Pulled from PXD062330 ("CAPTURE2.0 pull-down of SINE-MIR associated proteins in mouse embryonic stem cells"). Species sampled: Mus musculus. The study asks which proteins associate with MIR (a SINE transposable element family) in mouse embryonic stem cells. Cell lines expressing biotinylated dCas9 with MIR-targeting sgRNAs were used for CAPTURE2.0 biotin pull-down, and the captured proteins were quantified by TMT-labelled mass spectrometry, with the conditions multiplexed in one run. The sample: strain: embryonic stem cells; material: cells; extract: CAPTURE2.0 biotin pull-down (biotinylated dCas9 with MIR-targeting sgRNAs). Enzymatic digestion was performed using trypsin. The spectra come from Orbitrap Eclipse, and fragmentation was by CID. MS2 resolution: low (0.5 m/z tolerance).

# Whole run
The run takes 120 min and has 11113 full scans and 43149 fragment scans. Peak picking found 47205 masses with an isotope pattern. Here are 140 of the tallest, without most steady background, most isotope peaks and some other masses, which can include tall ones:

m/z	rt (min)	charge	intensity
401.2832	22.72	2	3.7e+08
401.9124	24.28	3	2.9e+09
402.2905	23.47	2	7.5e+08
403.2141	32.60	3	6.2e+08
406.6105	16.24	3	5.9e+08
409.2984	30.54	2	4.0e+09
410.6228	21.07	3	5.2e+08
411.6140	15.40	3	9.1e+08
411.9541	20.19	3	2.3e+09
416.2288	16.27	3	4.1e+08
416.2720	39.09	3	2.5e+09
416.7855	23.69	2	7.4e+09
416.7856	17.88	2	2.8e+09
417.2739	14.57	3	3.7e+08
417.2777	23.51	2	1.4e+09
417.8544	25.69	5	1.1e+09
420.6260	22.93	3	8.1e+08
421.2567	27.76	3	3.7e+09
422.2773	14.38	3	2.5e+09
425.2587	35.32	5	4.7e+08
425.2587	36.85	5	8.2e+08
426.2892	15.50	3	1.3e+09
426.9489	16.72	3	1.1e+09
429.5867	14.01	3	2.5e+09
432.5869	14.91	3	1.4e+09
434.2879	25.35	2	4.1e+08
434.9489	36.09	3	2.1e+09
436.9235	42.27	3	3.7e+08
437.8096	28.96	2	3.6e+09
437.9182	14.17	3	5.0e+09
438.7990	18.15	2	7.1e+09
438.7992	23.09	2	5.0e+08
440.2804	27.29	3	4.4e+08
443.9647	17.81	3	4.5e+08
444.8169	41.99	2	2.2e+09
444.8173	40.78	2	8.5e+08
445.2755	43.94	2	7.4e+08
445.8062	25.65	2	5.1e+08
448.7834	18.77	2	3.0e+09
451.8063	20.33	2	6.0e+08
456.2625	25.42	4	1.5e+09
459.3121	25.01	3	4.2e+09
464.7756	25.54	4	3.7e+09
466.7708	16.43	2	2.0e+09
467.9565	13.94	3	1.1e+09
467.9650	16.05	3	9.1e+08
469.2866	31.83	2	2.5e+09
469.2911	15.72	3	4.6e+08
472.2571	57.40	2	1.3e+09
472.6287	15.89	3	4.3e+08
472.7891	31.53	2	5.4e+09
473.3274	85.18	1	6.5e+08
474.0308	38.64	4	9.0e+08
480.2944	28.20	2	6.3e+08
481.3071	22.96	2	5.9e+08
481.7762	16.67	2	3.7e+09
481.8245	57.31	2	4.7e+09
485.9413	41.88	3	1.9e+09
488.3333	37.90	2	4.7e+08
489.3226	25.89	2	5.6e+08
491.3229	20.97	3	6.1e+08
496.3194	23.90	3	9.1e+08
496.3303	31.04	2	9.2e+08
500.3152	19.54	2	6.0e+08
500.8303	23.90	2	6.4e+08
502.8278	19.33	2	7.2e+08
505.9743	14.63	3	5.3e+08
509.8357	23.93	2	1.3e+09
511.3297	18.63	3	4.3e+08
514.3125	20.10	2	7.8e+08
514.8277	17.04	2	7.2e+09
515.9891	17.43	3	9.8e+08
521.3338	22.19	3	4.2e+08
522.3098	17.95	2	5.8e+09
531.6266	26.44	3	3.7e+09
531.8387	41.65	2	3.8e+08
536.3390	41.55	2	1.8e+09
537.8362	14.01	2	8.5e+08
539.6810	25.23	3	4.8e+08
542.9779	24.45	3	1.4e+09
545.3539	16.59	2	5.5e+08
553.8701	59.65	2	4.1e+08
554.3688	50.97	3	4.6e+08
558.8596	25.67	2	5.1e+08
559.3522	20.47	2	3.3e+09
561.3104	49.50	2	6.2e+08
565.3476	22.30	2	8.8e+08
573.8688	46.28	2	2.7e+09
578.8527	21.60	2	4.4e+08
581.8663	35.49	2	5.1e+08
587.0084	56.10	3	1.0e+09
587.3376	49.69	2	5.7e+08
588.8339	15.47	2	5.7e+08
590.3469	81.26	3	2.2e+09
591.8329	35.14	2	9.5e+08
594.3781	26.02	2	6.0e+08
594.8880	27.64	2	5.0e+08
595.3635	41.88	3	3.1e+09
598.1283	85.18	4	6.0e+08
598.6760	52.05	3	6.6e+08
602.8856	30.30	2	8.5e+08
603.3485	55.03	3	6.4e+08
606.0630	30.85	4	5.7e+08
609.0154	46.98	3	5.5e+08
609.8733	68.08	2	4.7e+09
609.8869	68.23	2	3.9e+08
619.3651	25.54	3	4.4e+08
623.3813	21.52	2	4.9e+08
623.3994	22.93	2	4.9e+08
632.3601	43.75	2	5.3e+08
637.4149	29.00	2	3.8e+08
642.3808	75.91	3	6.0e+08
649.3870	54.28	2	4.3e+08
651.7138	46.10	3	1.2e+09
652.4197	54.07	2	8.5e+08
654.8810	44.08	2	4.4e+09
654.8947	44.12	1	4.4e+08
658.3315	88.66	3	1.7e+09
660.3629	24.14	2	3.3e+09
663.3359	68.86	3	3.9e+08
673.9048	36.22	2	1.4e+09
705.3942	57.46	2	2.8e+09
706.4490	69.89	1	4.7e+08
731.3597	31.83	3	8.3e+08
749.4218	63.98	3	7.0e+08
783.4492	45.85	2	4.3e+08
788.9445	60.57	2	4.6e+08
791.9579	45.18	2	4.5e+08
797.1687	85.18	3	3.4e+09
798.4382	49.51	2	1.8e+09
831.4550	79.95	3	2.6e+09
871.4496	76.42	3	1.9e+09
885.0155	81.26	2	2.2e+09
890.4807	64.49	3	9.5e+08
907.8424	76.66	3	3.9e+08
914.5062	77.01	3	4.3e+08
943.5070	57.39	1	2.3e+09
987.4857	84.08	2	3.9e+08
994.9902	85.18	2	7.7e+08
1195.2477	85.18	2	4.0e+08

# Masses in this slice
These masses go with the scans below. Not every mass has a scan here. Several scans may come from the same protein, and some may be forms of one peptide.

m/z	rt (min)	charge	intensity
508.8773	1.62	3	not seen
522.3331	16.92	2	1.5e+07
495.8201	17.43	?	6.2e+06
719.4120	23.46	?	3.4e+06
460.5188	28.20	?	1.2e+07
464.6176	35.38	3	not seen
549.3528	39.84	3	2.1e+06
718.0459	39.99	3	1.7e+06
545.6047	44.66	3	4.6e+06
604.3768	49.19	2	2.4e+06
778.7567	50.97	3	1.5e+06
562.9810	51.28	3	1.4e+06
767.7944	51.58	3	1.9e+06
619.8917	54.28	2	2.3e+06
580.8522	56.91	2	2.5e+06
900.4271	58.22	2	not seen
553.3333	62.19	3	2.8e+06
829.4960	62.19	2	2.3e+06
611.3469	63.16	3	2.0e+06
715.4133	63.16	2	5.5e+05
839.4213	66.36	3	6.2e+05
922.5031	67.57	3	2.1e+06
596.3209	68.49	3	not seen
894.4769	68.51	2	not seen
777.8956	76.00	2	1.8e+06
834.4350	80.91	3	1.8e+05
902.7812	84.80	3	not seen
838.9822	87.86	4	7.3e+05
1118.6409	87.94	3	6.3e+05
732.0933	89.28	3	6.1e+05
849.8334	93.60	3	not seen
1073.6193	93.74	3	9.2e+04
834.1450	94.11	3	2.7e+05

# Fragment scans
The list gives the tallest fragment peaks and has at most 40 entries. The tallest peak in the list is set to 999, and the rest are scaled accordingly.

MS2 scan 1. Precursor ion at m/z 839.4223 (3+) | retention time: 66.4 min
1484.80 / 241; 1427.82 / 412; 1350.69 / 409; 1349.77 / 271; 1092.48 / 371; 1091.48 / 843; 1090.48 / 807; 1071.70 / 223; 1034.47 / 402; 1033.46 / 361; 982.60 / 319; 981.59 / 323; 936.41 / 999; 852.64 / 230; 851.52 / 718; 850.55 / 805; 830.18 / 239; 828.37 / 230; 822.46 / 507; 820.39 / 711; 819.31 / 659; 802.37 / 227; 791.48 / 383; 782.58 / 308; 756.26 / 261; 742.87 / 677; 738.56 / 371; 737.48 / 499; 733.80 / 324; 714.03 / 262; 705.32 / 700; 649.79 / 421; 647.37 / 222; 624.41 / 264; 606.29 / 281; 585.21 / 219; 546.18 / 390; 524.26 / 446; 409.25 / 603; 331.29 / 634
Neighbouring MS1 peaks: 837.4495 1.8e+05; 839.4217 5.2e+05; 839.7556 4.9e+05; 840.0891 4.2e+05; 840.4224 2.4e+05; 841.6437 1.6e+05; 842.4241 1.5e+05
Possible sequences:
* [+229.1629]-TPPVLIMNDSEGPVPSEDFSR: secure
Source protein: Sal-like protein 4 (Sall4, Q8BX22)
Matched peaks:
b1 331.29
y3 409.25
y4 524.26
y10++ 546.18
b4-H2O or b9++ 606.29
b4 624.41
b10++ 649.79
b11++ 714.03
b5 737.48
b12++ 742.87
y7-NH3 820.39
b6 850.55
y8 936.41
b7 981.59
y9 1033.46
y10 1090.48

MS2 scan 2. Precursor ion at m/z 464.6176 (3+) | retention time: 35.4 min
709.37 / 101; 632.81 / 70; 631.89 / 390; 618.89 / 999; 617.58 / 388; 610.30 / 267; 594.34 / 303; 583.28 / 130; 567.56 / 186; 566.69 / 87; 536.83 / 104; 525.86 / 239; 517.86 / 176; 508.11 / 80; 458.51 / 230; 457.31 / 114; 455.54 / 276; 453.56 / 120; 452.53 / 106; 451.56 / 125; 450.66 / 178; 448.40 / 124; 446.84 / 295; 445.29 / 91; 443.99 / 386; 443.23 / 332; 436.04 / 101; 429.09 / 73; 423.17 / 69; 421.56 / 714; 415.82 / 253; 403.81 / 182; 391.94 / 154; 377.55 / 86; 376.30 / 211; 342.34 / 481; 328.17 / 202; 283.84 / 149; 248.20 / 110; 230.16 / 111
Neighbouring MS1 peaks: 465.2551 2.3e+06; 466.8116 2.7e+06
Possible sequences:
* [+229.1629]-RAPEVFSK[+229.1629]: probable
Source protein: Sal-like protein 4 (Sall4, Q8BX22)
Matched peaks:
b4++ 342.34
y1 376.30
b5++ 391.94
y2-H2O 445.29
b2 457.31
y3 610.30
y4 709.37

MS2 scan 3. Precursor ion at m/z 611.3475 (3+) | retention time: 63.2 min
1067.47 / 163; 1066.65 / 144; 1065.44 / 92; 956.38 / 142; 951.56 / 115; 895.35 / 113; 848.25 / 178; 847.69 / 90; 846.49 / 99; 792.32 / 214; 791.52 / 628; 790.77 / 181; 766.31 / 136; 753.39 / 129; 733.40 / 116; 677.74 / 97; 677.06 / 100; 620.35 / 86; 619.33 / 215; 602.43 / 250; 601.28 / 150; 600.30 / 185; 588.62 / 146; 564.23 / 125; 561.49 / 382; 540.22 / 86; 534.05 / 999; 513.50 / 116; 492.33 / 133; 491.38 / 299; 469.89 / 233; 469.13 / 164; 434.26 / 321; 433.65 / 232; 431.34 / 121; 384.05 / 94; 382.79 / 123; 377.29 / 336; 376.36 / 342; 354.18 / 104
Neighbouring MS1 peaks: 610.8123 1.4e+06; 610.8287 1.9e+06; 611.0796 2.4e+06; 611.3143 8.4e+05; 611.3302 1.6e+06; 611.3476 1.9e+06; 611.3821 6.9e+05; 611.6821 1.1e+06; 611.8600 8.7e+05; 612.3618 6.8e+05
Possible sequences:
* [+229.1629]-ANPQLLAEFQDK[+229.1629]: secure
Source protein: Sal-like protein 4 (Sall4, Q8BX22)
Matched peaks:
y1 376.36
b6++ 434.26
y2 491.38
y2 13C 492.33
b8++ 534.05
y7++ 540.22
y3-NH3 602.43
y3 619.33
y3 13C 620.35
b5 753.39
y4 or y11++ 766.31
y5 895.35
b8 1066.65

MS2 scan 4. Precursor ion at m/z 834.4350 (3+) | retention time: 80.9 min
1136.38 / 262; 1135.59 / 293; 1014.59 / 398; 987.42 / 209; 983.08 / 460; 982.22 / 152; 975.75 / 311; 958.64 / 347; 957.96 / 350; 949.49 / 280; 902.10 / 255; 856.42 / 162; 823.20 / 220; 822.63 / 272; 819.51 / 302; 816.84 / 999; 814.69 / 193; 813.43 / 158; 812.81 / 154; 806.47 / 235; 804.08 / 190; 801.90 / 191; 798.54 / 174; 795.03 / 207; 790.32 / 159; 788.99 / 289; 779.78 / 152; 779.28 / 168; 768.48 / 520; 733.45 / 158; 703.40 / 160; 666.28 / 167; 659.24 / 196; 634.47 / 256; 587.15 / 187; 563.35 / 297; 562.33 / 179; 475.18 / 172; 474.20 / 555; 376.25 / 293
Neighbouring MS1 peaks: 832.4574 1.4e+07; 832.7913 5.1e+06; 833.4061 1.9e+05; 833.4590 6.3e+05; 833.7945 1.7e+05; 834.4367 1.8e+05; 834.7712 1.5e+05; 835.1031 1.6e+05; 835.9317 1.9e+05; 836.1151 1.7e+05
Possible sequences: none found

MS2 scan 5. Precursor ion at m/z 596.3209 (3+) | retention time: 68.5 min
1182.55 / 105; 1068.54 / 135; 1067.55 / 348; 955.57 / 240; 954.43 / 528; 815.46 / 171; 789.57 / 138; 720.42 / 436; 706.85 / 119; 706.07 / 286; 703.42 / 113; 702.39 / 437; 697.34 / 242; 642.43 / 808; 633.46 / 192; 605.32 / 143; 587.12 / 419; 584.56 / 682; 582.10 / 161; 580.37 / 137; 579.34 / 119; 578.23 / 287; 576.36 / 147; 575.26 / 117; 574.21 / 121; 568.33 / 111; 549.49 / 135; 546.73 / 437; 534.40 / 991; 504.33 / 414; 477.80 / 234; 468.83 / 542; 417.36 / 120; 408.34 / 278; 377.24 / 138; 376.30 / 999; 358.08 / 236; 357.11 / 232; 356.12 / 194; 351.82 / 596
Possible sequences:
* [+229.1629]-VMMESFIDTQK[+229.1629]: secure
Source protein: DNA replication licensing factor MCM2 (Mcm2, P97310)
Matched peaks:
y1 376.30
y1 13C 377.24
y5-H2O++ 408.34
y5++ 417.36
b6-H2O++ 468.83
b6++ 477.80
y2 504.33
b7++ or y7++ 534.40
y3 605.32
b9-H2O++ 633.46
b9++ 642.43
b10-H2O++ 697.34
b4-H2O or y4-H2O 702.39
y4 720.42
y5-H2O 815.46
b6 954.43
b6 13C 955.57
y7 or b7 1067.55
b8 1182.55

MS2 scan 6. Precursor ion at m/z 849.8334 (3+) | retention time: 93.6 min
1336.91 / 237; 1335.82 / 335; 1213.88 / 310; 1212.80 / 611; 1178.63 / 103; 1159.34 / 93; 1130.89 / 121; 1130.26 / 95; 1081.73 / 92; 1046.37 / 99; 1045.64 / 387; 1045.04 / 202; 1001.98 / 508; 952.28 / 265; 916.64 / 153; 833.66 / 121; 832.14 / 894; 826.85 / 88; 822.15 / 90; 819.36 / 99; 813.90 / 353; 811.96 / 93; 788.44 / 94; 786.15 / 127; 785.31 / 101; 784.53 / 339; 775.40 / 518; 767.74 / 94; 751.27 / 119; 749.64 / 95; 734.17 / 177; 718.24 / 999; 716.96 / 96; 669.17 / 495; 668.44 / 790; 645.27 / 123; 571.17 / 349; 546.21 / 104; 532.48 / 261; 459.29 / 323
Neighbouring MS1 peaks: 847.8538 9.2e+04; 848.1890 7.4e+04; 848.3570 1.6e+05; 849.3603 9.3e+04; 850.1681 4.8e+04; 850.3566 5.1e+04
Possible sequences:
* [+229.1629]-ALLGSIPSLMPPGLLAAAVSGLGGR: probable
Source protein: Interferon regulatory factor 2-binding protein 1 (Irf2bp1, Q8R3Y8)
Matched peaks:
y5 459.29
y6 546.21
y13++ 571.17
y7 645.27
y15++ 668.44
y16++ 734.17
b6 784.53
b17++ 916.64
b18++ 952.28
b19++ 1001.98
b20++ 1045.04
b9 1081.73
b22++ 1130.26
b10 1212.80
b10 13C 1213.88
y15 1335.82
y15 13C 1336.91

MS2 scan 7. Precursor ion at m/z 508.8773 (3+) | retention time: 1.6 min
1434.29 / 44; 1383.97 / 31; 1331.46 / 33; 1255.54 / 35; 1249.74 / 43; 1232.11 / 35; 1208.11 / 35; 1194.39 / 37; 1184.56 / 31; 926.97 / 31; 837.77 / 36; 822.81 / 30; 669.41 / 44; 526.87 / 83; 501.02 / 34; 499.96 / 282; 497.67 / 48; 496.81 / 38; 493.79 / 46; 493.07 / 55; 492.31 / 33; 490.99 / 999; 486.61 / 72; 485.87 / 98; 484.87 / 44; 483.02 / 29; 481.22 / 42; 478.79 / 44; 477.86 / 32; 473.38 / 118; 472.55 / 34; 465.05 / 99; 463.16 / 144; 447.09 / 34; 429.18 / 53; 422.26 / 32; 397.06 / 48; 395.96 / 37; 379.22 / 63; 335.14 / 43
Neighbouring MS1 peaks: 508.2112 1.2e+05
Possible sequences: no confident match

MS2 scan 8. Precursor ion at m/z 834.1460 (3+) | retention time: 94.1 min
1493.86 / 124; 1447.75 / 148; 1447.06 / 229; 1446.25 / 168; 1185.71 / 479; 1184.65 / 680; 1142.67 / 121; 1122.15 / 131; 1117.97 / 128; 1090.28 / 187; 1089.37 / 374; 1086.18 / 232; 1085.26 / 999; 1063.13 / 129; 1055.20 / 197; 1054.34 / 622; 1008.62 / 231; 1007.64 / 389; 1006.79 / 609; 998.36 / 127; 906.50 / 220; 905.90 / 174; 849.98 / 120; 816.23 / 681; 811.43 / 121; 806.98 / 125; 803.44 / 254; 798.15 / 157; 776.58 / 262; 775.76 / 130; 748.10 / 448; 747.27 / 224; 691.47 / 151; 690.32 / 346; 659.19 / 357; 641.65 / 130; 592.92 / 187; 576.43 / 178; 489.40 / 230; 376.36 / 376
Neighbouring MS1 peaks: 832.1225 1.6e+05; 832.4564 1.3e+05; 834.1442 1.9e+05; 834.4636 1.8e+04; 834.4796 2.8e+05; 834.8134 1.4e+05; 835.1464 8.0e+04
Possible sequences:
* [+229.1629]-QLDPLC[+57.0215]DIPLVGFINSLK[+229.1629]: probable
Source protein: U3 small nucleolar RNA-interacting protein 2 (Rrp9, Q91WM3)
Matched peaks:
y1 376.36
y2 489.40
y3 576.43
b8++ 592.92
b9++ 641.65
y10++ 659.19
y4 690.32
y4 13C 691.47
b11++ 747.27
b12++ 775.76
y5 803.44
b14++ 905.90
b16++ 1006.79
y7 1007.64
y7 13C 1008.62
b17-H2O++ 1054.34
b17++ or y17-H2O++ 1063.13
b8 1184.65
b8 13C 1185.71
b11 1493.86

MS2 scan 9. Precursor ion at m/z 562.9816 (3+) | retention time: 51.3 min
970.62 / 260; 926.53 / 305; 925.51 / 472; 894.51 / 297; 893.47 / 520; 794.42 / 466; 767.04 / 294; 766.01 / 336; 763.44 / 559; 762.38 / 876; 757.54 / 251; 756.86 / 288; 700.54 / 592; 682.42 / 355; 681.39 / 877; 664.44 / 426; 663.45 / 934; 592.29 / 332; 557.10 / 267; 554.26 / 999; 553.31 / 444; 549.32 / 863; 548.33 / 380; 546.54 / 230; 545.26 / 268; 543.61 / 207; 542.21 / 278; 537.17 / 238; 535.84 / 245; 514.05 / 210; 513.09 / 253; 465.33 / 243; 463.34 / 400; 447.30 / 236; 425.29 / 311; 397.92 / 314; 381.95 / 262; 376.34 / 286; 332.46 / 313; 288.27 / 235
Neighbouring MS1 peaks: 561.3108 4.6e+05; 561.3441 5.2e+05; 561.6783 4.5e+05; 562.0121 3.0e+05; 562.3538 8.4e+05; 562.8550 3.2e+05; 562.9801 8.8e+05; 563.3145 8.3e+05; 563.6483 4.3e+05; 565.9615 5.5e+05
Possible sequences:
* [+229.1629]-FTNAVMLQQHIR: secure
Source protein: Sal-like protein 4 (Sall4, Q8BX22)
Matched peaks:
y2 288.27
b5++ 381.95
y6++ 397.92
y3 425.29
b6++ 447.30
y7++ 463.34
y8++ 513.09
y9++ 548.33
y4 553.31
precursor-H2O+++ 557.10
b3 592.29
b4 or y5-H2O 663.45
y5 681.39
y5 13C 682.42
b10++ 700.54
b11++ 756.86
b5 762.38
b5 13C 763.44
y6 794.42
b6 893.47
b6 13C 894.51
y7 925.51
y7 13C 926.53

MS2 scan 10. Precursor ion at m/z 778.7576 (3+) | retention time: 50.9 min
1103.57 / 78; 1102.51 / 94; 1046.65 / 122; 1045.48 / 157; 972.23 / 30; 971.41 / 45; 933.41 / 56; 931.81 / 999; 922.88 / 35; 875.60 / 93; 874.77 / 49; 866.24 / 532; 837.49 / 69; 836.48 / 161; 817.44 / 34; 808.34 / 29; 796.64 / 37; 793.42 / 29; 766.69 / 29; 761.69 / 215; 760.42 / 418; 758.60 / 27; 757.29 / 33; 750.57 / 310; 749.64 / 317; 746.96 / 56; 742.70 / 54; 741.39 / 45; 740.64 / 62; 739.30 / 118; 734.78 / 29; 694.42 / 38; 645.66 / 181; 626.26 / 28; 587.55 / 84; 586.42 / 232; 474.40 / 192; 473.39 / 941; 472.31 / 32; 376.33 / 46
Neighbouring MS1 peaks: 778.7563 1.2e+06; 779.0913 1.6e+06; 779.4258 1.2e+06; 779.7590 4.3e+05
Possible sequences:
* [+229.1629]-TEATQPSTPQDISYLPK[+229.1629]: secure
Source protein: Sal-like protein 4 (Sall4, Q8BX22)
Matched peaks:
y1 376.33
y2 473.39
y2 13C 474.40
y3 586.42
y3 13C 587.55
y9++ 645.66
y11++ 739.30
y4 749.64
b5 760.42
b13++ 793.42
y5 836.48
y5 13C 837.49
b14-H2O++ 866.24
b15++ 931.81
b8 1045.48

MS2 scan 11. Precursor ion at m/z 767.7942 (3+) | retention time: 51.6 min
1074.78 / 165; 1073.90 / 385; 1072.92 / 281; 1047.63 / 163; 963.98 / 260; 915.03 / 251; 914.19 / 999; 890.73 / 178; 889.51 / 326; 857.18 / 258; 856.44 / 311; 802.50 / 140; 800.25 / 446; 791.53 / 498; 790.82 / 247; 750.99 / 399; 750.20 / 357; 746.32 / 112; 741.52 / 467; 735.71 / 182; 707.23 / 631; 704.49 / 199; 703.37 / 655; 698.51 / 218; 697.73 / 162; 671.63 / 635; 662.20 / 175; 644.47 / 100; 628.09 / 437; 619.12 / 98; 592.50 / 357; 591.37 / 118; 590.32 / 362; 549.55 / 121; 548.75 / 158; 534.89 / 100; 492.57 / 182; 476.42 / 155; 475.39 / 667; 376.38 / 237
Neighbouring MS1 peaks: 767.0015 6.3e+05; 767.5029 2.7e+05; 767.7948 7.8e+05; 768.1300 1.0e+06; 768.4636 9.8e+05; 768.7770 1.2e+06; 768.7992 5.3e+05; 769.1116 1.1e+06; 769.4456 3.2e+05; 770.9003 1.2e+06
Possible sequences:
* [+229.1629]-GK[+229.1629]PQNLSASASVLDVK[+229.1629]: secure
Source protein: Sal-like protein 4 (Sall4, Q8BX22)
Matched peaks:
y1 376.38
y2 475.39
y2 13C 476.42
b5++ 492.57
b6++ 548.75
y3 590.32
y3 13C 591.37
b7++ 592.50
b8++ 628.09
b2 644.47
b9++ 671.63
y4 703.37
y4 13C 704.49
b10++ 707.23
b3 741.52
b11++ 750.20
b12++ 800.25
y5 802.50
b13++ 856.44
y6 889.51
b14++ 914.19
b15++ 963.98
y8 1047.63

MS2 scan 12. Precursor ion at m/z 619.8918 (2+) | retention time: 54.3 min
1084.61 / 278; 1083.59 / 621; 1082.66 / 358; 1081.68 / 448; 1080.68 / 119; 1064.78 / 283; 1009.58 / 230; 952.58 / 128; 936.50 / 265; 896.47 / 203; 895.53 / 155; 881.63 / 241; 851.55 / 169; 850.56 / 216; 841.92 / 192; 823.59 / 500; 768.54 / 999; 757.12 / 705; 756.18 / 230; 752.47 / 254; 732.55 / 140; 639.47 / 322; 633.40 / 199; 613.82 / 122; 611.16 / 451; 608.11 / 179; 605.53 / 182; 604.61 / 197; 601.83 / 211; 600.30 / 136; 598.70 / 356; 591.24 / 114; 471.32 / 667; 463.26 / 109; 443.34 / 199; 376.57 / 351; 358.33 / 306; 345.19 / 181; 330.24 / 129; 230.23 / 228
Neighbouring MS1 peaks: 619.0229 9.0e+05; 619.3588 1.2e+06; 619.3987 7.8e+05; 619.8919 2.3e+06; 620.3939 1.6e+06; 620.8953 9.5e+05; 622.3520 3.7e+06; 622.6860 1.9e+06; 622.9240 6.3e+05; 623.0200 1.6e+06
Possible sequences:
* [+229.1629]-GALPALALQR: secure
Source protein: Sal-like protein 4 (Sall4, Q8BX22)
Matched peaks:
a2 330.24
b2 358.33
a3 443.34
b3 471.32
y5 600.30
precursor-H2O++ 611.16
b5 639.47
b6 752.47
y7 768.54
b7 823.59
y8 881.63
y9 952.58
b9 1064.78

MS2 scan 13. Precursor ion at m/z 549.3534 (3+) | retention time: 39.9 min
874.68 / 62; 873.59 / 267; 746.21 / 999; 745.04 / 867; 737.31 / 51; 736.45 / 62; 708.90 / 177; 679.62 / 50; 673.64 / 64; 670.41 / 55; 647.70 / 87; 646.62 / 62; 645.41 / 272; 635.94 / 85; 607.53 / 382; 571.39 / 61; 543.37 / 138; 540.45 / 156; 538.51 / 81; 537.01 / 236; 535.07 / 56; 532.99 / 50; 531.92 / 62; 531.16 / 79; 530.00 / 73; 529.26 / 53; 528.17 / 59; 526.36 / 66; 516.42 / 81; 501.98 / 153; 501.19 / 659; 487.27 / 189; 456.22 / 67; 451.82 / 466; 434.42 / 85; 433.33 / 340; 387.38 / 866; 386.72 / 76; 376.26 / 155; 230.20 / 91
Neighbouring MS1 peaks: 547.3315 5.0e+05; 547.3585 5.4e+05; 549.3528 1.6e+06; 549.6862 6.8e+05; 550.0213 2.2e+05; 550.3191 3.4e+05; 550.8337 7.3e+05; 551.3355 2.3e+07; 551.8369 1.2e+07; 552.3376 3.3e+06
Possible sequences:
* [+229.1629]-AK[+229.1629]DEVVLGK[+229.1629]: secure
Source protein: Sal-like protein 4 (Sall4, Q8BX22)
Matched peaks:
y1 376.26
b3++ 387.38
y2 433.33
y2 13C 434.42
b4++ 451.82
b5++ 501.19
precursor-H2O+++ 543.37
b7++ 607.53
b8++ 635.94
y4 645.41
y8++ 673.64
y6 873.59
y6 13C 874.68

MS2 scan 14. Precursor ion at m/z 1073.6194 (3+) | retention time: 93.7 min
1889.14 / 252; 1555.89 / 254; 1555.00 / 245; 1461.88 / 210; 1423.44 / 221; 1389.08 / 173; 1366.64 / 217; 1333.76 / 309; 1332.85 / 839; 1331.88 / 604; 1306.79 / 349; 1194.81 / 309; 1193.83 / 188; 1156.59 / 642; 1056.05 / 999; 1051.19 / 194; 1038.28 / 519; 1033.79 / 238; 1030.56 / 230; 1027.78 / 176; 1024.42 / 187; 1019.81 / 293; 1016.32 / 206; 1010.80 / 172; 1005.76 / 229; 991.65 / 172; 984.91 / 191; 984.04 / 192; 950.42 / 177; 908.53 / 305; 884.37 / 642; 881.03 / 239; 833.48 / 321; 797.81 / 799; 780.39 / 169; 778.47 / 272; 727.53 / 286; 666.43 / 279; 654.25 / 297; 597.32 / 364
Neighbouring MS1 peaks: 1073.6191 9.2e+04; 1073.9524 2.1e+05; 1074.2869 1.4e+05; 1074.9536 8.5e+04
Possible sequences:
* [+229.1629]-LTPELTPLVLFTGFEPVQVQQYIK[+229.1629]: probable
Source protein: PAX-interacting protein 1 (Paxip1, Q6NZQ4)
Matched peaks:
b9++ 597.32
y9++ 666.43
b11++ 727.53
b12++ 778.47
y4 780.39
b13-H2O++ 797.81
b6 884.37
y5 908.53
b16-H2O++ 984.04
b17-H2O++ 1033.79
b19++ 1156.59
b9 1193.83
b10 1306.79
y9 1331.88
b12 1555.00
b12 13C 1555.89

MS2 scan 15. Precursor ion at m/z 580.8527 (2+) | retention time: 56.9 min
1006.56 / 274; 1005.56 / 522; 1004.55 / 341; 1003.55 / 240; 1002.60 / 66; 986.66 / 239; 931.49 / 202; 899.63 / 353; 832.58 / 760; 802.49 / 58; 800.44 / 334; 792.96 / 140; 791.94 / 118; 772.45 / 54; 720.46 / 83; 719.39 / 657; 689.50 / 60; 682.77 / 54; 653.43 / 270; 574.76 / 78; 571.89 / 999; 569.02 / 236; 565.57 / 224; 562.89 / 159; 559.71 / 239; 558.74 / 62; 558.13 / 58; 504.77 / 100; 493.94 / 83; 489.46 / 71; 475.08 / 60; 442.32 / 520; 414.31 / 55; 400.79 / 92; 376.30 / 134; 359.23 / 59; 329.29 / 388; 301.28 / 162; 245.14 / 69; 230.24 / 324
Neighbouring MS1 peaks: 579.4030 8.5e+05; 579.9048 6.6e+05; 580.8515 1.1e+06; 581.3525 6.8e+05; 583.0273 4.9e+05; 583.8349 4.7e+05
Possible sequences:
* [+229.1629]-VLPNFVSR: secure
Source protein: Sal-like protein 4 (Sall4, Q8BX22)
Matched peaks:
y2-NH3 245.14
a1 301.28
b1 329.29
a2 414.31
b2 442.32
precursor-H2O++ 571.89
b4 653.43
y6 719.39
y6 13C 720.46
a5 772.45
b5 800.44
y7 832.58
b6 899.63
b7 986.66

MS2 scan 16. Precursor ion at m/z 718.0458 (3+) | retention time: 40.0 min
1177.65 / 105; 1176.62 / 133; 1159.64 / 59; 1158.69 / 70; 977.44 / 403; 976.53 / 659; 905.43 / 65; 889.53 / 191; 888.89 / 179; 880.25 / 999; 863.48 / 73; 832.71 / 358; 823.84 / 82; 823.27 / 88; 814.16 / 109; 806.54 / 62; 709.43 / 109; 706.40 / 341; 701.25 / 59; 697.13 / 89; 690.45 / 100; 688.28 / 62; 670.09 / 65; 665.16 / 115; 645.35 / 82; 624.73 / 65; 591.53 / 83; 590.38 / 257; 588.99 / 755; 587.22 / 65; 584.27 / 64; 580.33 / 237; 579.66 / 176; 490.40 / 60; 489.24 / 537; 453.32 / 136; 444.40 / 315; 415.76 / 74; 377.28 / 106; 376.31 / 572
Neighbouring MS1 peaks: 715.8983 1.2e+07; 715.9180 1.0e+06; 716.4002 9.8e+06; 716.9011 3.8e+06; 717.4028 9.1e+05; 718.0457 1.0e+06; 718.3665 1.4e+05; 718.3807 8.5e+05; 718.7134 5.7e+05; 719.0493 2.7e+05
Possible sequences:
* [+229.1629]-AGGFQGTGAPESGSETLK[+229.1629]: probable
Source protein: Sal-like protein 4 (Sall4, Q8BX22)
Matched peaks:
y1 376.31
y1 13C 377.28
b8++ 453.32
y2 or b9++ 489.24
y9++ 588.99
y3 590.38
y3 13C 591.53
b12++ 645.35
b5 690.45
y5 806.54
b16++ 832.71
y6 863.48
b17-H2O++ 880.25
b17++ 888.89
b8 905.43
b9 976.53
b9 13C 977.44
y9-H2O 1158.69
y9 1176.62
y9 13C 1177.65

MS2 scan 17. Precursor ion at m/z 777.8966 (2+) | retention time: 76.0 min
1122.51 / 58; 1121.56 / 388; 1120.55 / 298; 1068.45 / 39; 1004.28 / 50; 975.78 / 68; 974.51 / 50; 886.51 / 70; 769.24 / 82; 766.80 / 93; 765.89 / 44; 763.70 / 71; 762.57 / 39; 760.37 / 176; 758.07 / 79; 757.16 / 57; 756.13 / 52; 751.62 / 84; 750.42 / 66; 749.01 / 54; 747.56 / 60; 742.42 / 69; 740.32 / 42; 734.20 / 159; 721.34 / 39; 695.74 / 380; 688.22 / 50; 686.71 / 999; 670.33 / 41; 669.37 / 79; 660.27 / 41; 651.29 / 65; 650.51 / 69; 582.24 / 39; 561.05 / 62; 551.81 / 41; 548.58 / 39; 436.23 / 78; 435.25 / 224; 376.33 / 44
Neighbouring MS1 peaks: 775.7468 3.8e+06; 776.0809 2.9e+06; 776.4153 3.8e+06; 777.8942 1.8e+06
Possible sequences: no peptide assigned

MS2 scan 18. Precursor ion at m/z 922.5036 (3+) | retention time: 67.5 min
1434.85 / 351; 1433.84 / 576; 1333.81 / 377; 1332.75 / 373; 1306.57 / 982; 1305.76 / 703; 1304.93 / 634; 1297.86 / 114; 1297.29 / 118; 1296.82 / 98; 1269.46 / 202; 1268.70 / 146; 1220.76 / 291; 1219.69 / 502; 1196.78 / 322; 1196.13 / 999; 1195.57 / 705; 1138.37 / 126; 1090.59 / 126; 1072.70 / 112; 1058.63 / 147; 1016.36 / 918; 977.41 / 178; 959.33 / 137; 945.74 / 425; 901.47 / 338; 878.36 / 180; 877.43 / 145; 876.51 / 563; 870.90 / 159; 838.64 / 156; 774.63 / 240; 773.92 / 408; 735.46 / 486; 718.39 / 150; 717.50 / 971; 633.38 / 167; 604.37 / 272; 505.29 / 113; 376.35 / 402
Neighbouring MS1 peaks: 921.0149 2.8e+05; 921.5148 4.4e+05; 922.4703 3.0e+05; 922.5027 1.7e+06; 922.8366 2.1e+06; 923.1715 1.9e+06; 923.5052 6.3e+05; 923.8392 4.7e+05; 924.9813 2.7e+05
Possible sequences:
* [+229.1629]-FGAQQDTIEIPEK[+229.1629]DLMDK[+229.1629]: secure
Source protein: DNA replication licensing factor MCM2 (Mcm2, P97310)
Matched peaks:
y1 376.35
b3 505.29
y3-H2O or y6++ 604.37
b4 633.38
y8++ or y4-H2O 717.50
y4 735.46
y9++ 773.92
y10++ 838.64
b6 876.51
b6 13C 877.43
y12++ 945.74
b7 977.41
b14++ 1016.36
b15++ or b8-H2O 1072.70
b8 1090.59
b16++ 1138.37
b17++ or y17++ 1195.57
b9 1219.69
b9 13C 1220.76
b10 1332.75
b10 13C 1333.81
y8 1433.84
y8 13C 1434.85

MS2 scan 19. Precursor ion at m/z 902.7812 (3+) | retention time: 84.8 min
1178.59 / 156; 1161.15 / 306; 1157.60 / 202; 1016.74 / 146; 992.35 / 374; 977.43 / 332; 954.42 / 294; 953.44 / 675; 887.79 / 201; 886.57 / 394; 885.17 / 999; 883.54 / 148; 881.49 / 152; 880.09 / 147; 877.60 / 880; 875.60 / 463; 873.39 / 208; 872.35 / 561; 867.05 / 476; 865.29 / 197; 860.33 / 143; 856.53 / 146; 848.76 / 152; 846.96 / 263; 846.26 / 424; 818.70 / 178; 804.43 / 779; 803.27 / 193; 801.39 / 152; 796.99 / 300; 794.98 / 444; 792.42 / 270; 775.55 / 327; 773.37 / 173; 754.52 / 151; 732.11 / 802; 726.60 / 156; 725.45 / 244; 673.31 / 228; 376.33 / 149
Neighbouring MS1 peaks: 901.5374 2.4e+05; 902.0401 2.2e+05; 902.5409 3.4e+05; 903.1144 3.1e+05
Possible sequences:
* [+229.1629]-QTEVETVMSEVSGFPMPQLDPR: uncertain
Source protein: Bystin (Bysl, O54825), if the peptide is right
Matched peaks:
y6 725.45
b11++ 732.11
b12++ 775.55
b13-H2O++ 794.98
y15++ 846.26
y7 856.53
b14++ 877.60
y8 953.44
y8 13C 954.42
b7 1016.74
y10 1157.60

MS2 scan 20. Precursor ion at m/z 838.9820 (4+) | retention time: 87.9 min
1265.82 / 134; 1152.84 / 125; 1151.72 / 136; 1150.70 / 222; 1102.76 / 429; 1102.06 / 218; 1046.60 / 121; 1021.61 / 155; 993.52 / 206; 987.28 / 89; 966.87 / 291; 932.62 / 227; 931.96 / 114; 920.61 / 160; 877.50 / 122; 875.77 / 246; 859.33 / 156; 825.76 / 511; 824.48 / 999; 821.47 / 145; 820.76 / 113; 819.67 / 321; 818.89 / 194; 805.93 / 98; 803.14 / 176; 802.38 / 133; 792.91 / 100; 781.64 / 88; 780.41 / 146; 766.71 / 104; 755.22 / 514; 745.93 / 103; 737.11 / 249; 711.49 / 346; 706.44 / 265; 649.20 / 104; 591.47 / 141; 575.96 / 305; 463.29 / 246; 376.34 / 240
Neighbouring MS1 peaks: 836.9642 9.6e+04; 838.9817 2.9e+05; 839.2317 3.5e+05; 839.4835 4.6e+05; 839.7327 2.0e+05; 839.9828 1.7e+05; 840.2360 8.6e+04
Possible sequences:
* [+229.1629]-LPSALLPQTPGSVLLQSPFSAVTLDQSK[+229.1629]: secure
Source protein: Sal-like protein 4 (Sall4, Q8BX22)
Matched peaks:
y1 376.34
y2 463.29
b9++ 575.96
y3 591.47
y4 706.44
b5 711.49
y12++ 755.22
y5 819.67
y5 13C 820.76
b6 824.48
b15++ 859.33
y14++ 875.77
y6 920.61
y15++ 931.96
b17++ 966.87
y19++ 1102.06
b9 1150.70
b9 13C 1151.72

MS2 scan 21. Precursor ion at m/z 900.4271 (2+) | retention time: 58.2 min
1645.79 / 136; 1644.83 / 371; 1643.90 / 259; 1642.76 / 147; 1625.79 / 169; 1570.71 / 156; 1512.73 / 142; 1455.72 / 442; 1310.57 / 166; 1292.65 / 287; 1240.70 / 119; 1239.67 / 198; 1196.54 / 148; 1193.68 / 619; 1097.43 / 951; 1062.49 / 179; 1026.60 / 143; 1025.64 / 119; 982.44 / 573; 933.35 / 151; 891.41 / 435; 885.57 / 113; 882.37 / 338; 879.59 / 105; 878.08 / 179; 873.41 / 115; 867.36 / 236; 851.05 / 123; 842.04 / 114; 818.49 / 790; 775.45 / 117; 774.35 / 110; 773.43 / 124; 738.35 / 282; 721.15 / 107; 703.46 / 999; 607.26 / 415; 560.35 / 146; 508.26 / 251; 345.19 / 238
Possible sequences:
* [+229.1629]-DYVMEDDVNMAIR: secure
Source protein: DNA replication licensing factor MCM2 (Mcm2, P97310)
Matched peaks:
b1 345.19
b2 508.26
b3 607.26
y6 703.46
b4 738.35
y7 818.49
b5 867.36
precursor-H2O++ 891.41
y8 933.35
b6 982.44
y9 1062.49
b7 1097.43
y10 1193.68
b8 1196.54
y11 1292.65
b9 1310.57
y12 1455.72
b11 1512.73
b12 1625.79

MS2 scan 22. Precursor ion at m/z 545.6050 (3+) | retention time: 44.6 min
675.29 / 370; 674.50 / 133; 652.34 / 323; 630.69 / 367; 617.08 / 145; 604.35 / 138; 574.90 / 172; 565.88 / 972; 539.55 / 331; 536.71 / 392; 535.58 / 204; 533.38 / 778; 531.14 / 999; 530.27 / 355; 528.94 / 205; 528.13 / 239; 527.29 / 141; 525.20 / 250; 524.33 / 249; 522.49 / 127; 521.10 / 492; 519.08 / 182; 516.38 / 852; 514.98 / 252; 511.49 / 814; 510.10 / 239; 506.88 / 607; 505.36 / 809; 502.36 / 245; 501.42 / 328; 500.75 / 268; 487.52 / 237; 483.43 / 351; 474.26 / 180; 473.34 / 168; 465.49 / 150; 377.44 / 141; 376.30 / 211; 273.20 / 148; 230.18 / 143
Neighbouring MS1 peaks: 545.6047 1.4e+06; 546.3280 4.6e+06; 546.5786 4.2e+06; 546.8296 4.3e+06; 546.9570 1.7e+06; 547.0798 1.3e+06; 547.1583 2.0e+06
Possible sequences: unknown

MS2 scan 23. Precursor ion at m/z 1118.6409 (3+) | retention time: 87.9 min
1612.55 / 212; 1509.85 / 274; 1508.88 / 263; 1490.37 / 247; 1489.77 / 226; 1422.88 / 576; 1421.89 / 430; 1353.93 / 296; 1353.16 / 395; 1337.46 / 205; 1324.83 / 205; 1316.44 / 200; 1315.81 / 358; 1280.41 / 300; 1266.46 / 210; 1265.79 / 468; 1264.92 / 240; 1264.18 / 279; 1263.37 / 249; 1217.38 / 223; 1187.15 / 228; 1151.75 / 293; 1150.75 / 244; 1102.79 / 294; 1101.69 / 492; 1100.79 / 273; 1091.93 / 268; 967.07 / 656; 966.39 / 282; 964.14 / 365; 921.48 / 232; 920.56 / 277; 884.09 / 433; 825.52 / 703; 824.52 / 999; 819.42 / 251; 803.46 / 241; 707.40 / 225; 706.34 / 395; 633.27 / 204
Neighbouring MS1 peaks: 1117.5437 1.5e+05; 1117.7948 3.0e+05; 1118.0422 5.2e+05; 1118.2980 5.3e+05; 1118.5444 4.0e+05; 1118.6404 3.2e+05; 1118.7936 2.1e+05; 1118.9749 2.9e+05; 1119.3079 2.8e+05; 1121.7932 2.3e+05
Possible sequences:
* [+229.1629]-LPSALLPQTPGSVLLQSPFSAVTLDQSK[+229.1629] picked at isotope +1: probable
Source protein: Sal-like protein 4 (Sall4, Q8BX22)
Matched peaks:
y4 706.34
y4 13C 707.40
y5 819.42
b6 824.52
y6 920.56
b17++ 967.07
b9 1150.75
b22++ 1217.38
y10 1324.83
y11 1421.89
b27++ 1489.77
y12 1508.88
y12 13C 1509.85

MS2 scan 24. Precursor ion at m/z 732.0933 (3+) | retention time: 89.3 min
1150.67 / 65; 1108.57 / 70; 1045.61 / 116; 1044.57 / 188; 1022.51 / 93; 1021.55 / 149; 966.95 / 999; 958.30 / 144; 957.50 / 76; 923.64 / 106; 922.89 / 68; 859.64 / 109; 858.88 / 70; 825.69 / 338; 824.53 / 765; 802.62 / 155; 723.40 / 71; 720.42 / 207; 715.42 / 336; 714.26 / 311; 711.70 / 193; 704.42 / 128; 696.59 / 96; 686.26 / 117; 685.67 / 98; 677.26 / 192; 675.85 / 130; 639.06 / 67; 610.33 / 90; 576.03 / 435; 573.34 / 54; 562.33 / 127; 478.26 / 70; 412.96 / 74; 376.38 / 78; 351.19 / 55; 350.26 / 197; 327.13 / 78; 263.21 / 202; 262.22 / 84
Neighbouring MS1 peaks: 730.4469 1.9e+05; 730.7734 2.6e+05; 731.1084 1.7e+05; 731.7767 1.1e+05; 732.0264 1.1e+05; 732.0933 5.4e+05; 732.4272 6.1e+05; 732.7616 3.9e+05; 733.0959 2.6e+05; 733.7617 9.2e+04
Relative to scan 20, the neutral mass is about 1158.64 Da lighter. Shared peaks include that scan's b6, b9, b9++ and b17++.
Possible sequences:
* [+229.1629]-LPSALLPQTPGSVLLQSPF: probable
Source protein: Sal-like protein 4 (Sall4, Q8BX22)
Matched peaks:
y2 263.21
y3 350.26
y3 13C 351.19
b6++ 412.96
y4 478.26
y5-H2O 573.34
b9++ 576.03
b12++ 696.59
y6 704.42
b14++ 802.62
b6 824.53
b6 13C 825.69
b17++ 966.95
y10 1044.57
y10 13C 1045.61
b9 1150.67

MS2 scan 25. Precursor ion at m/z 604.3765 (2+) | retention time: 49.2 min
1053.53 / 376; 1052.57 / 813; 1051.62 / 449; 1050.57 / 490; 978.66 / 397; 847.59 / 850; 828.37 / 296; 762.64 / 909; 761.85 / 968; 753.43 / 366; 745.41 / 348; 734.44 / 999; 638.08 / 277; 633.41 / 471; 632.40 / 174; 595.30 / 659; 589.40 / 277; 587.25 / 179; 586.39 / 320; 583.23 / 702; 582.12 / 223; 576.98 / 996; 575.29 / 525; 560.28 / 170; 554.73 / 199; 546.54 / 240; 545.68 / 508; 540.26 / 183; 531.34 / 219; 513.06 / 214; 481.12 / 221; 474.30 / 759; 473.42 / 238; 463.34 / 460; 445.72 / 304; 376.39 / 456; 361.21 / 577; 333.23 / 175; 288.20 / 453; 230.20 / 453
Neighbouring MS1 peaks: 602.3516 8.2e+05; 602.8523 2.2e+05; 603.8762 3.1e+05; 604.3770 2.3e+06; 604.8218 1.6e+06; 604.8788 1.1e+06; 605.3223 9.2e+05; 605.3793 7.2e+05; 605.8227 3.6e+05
Possible sequences:
* [+229.1629]-MITGLSK[+229.1629]: secure
Source protein: DNA replication licensing factor MCM2 (Mcm2, P97310)
Matched peaks:
a1 333.23
b1 361.21
y1 376.39
y2 463.34
b2 474.30
b3 575.29
precursor-H2O++ 595.30
b4 632.40
y4 633.41
y5 734.44
b5 745.41
y6 847.59

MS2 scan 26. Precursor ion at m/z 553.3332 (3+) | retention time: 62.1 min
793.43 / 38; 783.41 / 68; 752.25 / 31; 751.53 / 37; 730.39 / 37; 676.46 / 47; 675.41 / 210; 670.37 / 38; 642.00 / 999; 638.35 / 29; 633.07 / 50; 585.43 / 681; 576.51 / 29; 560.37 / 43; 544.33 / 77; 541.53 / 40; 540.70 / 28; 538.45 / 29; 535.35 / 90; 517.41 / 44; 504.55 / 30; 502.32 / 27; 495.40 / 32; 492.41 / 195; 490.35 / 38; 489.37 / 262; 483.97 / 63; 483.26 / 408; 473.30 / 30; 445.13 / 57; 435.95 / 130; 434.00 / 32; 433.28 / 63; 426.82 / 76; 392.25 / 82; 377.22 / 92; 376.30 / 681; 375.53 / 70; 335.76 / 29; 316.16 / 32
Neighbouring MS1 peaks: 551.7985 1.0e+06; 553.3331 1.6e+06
Possible sequences:
* [+229.1629]-ASNPALSLDALK[+229.1629]: secure
Source protein: Sal-like protein 4 (Sall4, Q8BX22)
Matched peaks:
y1 376.30
y1 13C 377.22
b6++ 392.25
b7++ 435.95
b8-H2O++ 483.26
y2 489.37
y2 13C 490.35
b8++ 492.41
b3 502.32
y3 560.37
b10++ 585.43
b11++ 642.00
b5 670.37
y4 675.41
y4 13C 676.46
b6 783.41

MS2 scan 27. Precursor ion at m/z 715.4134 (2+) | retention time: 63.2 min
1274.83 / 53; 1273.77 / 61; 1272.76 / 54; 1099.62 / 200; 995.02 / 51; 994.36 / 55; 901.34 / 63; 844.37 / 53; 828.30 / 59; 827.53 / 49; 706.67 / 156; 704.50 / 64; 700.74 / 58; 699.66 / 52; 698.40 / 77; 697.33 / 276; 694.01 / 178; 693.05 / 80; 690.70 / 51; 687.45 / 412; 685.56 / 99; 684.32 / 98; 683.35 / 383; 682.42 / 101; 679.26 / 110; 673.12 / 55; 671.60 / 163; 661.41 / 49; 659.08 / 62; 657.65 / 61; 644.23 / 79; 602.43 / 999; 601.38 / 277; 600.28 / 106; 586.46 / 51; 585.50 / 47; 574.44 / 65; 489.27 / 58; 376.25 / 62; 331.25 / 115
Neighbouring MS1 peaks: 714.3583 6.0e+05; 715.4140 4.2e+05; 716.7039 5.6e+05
Possible sequences:
* [+229.1629]-QLGELLTDGVR: uncertain
Source protein: Interferon regulatory factor 2-binding protein 1 (Irf2bp1, Q8R3Y8), if the peptide is right
Matched peaks:
y3 331.25
b4 657.65
precursor-H2O++ 706.67
b8 1099.62

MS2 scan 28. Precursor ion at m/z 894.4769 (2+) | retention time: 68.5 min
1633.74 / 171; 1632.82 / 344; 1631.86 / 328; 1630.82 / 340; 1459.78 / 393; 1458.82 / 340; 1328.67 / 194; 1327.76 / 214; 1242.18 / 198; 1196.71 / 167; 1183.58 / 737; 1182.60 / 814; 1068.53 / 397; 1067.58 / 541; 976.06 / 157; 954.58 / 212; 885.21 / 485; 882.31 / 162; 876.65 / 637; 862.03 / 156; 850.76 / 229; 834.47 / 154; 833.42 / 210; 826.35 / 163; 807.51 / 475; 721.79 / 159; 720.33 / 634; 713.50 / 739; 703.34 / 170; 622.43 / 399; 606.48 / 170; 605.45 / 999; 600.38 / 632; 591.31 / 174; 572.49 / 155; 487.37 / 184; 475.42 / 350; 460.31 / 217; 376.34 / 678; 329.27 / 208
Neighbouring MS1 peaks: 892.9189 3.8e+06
Possible sequences:
* [+229.1629]-VMMESFIDTQK[+229.1629] picked at isotope +1: secure
Source protein: DNA replication licensing factor MCM2 (Mcm2, P97310)
Matched peaks:
b1 329.27
y1 376.34
b2 460.31
y2-NH3 487.37
b3 591.31
y3 605.45
y3 13C 606.48
y4-NH3 or b4-NH3 703.34
b4 or y4 720.33
b5 807.51
y5 833.42
precursor-H2O++ 885.21
b6 954.58
y7 1067.58
y7 13C 1068.53
b8 1182.60
b8 13C 1183.58
y8 1196.71
y9 1327.76
y9 13C 1328.67
y10 1458.82

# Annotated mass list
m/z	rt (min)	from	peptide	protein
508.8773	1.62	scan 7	no label	-
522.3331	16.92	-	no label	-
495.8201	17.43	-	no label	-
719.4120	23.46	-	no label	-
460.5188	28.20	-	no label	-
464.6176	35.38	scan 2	[+229.1629]-RAPEVFSK[+229.1629]	Sall4
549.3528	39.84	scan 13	[+229.1629]-AK[+229.1629]DEVVLGK[+229.1629]	Sall4
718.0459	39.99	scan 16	[+229.1629]-AGGFQGTGAPESGSETLK[+229.1629]	Sall4
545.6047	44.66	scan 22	no label	-
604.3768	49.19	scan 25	[+229.1629]-MITGLSK[+229.1629]	Mcm2
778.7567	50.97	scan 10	[+229.1629]-TEATQPSTPQDISYLPK[+229.1629]	Sall4
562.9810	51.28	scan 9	[+229.1629]-FTNAVMLQQHIR	Sall4
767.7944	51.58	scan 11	[+229.1629]-GK[+229.1629]PQNLSASASVLDVK[+229.1629]	Sall4
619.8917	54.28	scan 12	[+229.1629]-GALPALALQR	Sall4
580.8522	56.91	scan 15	[+229.1629]-VLPNFVSR	Sall4
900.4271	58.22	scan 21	[+229.1629]-DYVMEDDVNMAIR	Mcm2
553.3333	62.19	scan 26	[+229.1629]-ASNPALSLDALK[+229.1629]	Sall4
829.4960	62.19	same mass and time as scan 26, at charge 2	[+229.1629]-ASNPALSLDALK[+229.1629]	Sall4
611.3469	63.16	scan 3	[+229.1629]-ANPQLLAEFQDK[+229.1629]	Sall4
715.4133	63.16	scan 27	[+229.1629]-QLGELLTDGVR (uncertain)	Irf2bp1, if the peptide is right
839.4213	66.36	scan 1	[+229.1629]-TPPVLIMNDSEGPVPSEDFSR	Sall4
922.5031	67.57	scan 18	[+229.1629]-FGAQQDTIEIPEK[+229.1629]DLMDK[+229.1629]	Mcm2
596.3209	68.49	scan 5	[+229.1629]-VMMESFIDTQK[+229.1629]	Mcm2
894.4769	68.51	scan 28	[+229.1629]-VMMESFIDTQK[+229.1629] picked at isotope +1	Mcm2
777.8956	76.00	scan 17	no label	-
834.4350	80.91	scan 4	no label	-
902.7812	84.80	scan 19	[+229.1629]-QTEVETVMSEVSGFPMPQLDPR (uncertain)	Bysl, if the peptide is right
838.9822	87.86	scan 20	[+229.1629]-LPSALLPQTPGSVLLQSPFSAVTLDQSK[+229.1629]	Sall4
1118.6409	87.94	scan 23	[+229.1629]-LPSALLPQTPGSVLLQSPFSAVTLDQSK[+229.1629] picked at isotope +1	Sall4
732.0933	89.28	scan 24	[+229.1629]-LPSALLPQTPGSVLLQSPF	Sall4
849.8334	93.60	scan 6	[+229.1629]-ALLGSIPSLMPPGLLAAAVSGLGGR	Irf2bp1
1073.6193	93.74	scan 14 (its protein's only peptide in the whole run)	[+229.1629]-LTPELTPLVLFTGFEPVQVQQYIK[+229.1629]	Paxip1 (rests on one peptide)
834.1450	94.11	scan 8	[+229.1629]-QLDPLC[+57.0215]DIPLVGFINSLK[+229.1629]	Rrp9

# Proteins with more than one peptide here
- Scans 1, 2, 3, 9, 10, 11, 12, 13, 15, 16, 20, 23, 24 and 26: 13 peptides of Sal-like protein 4 (Sall4, Q8BX22). These scans cover residues 93-113, 152-168, 280-291, 323-358, 362-386, 442-453, 540-557, 642-653, 743-752 and 958-965 of its 1067 residues.
- Scans 5, 18, 21, 25 and 28: 4 peptides of DNA replication licensing factor MCM2 (Mcm2, P97310). These scans cover residues 463-469, 784-807 and 851-868 of its 904 residues.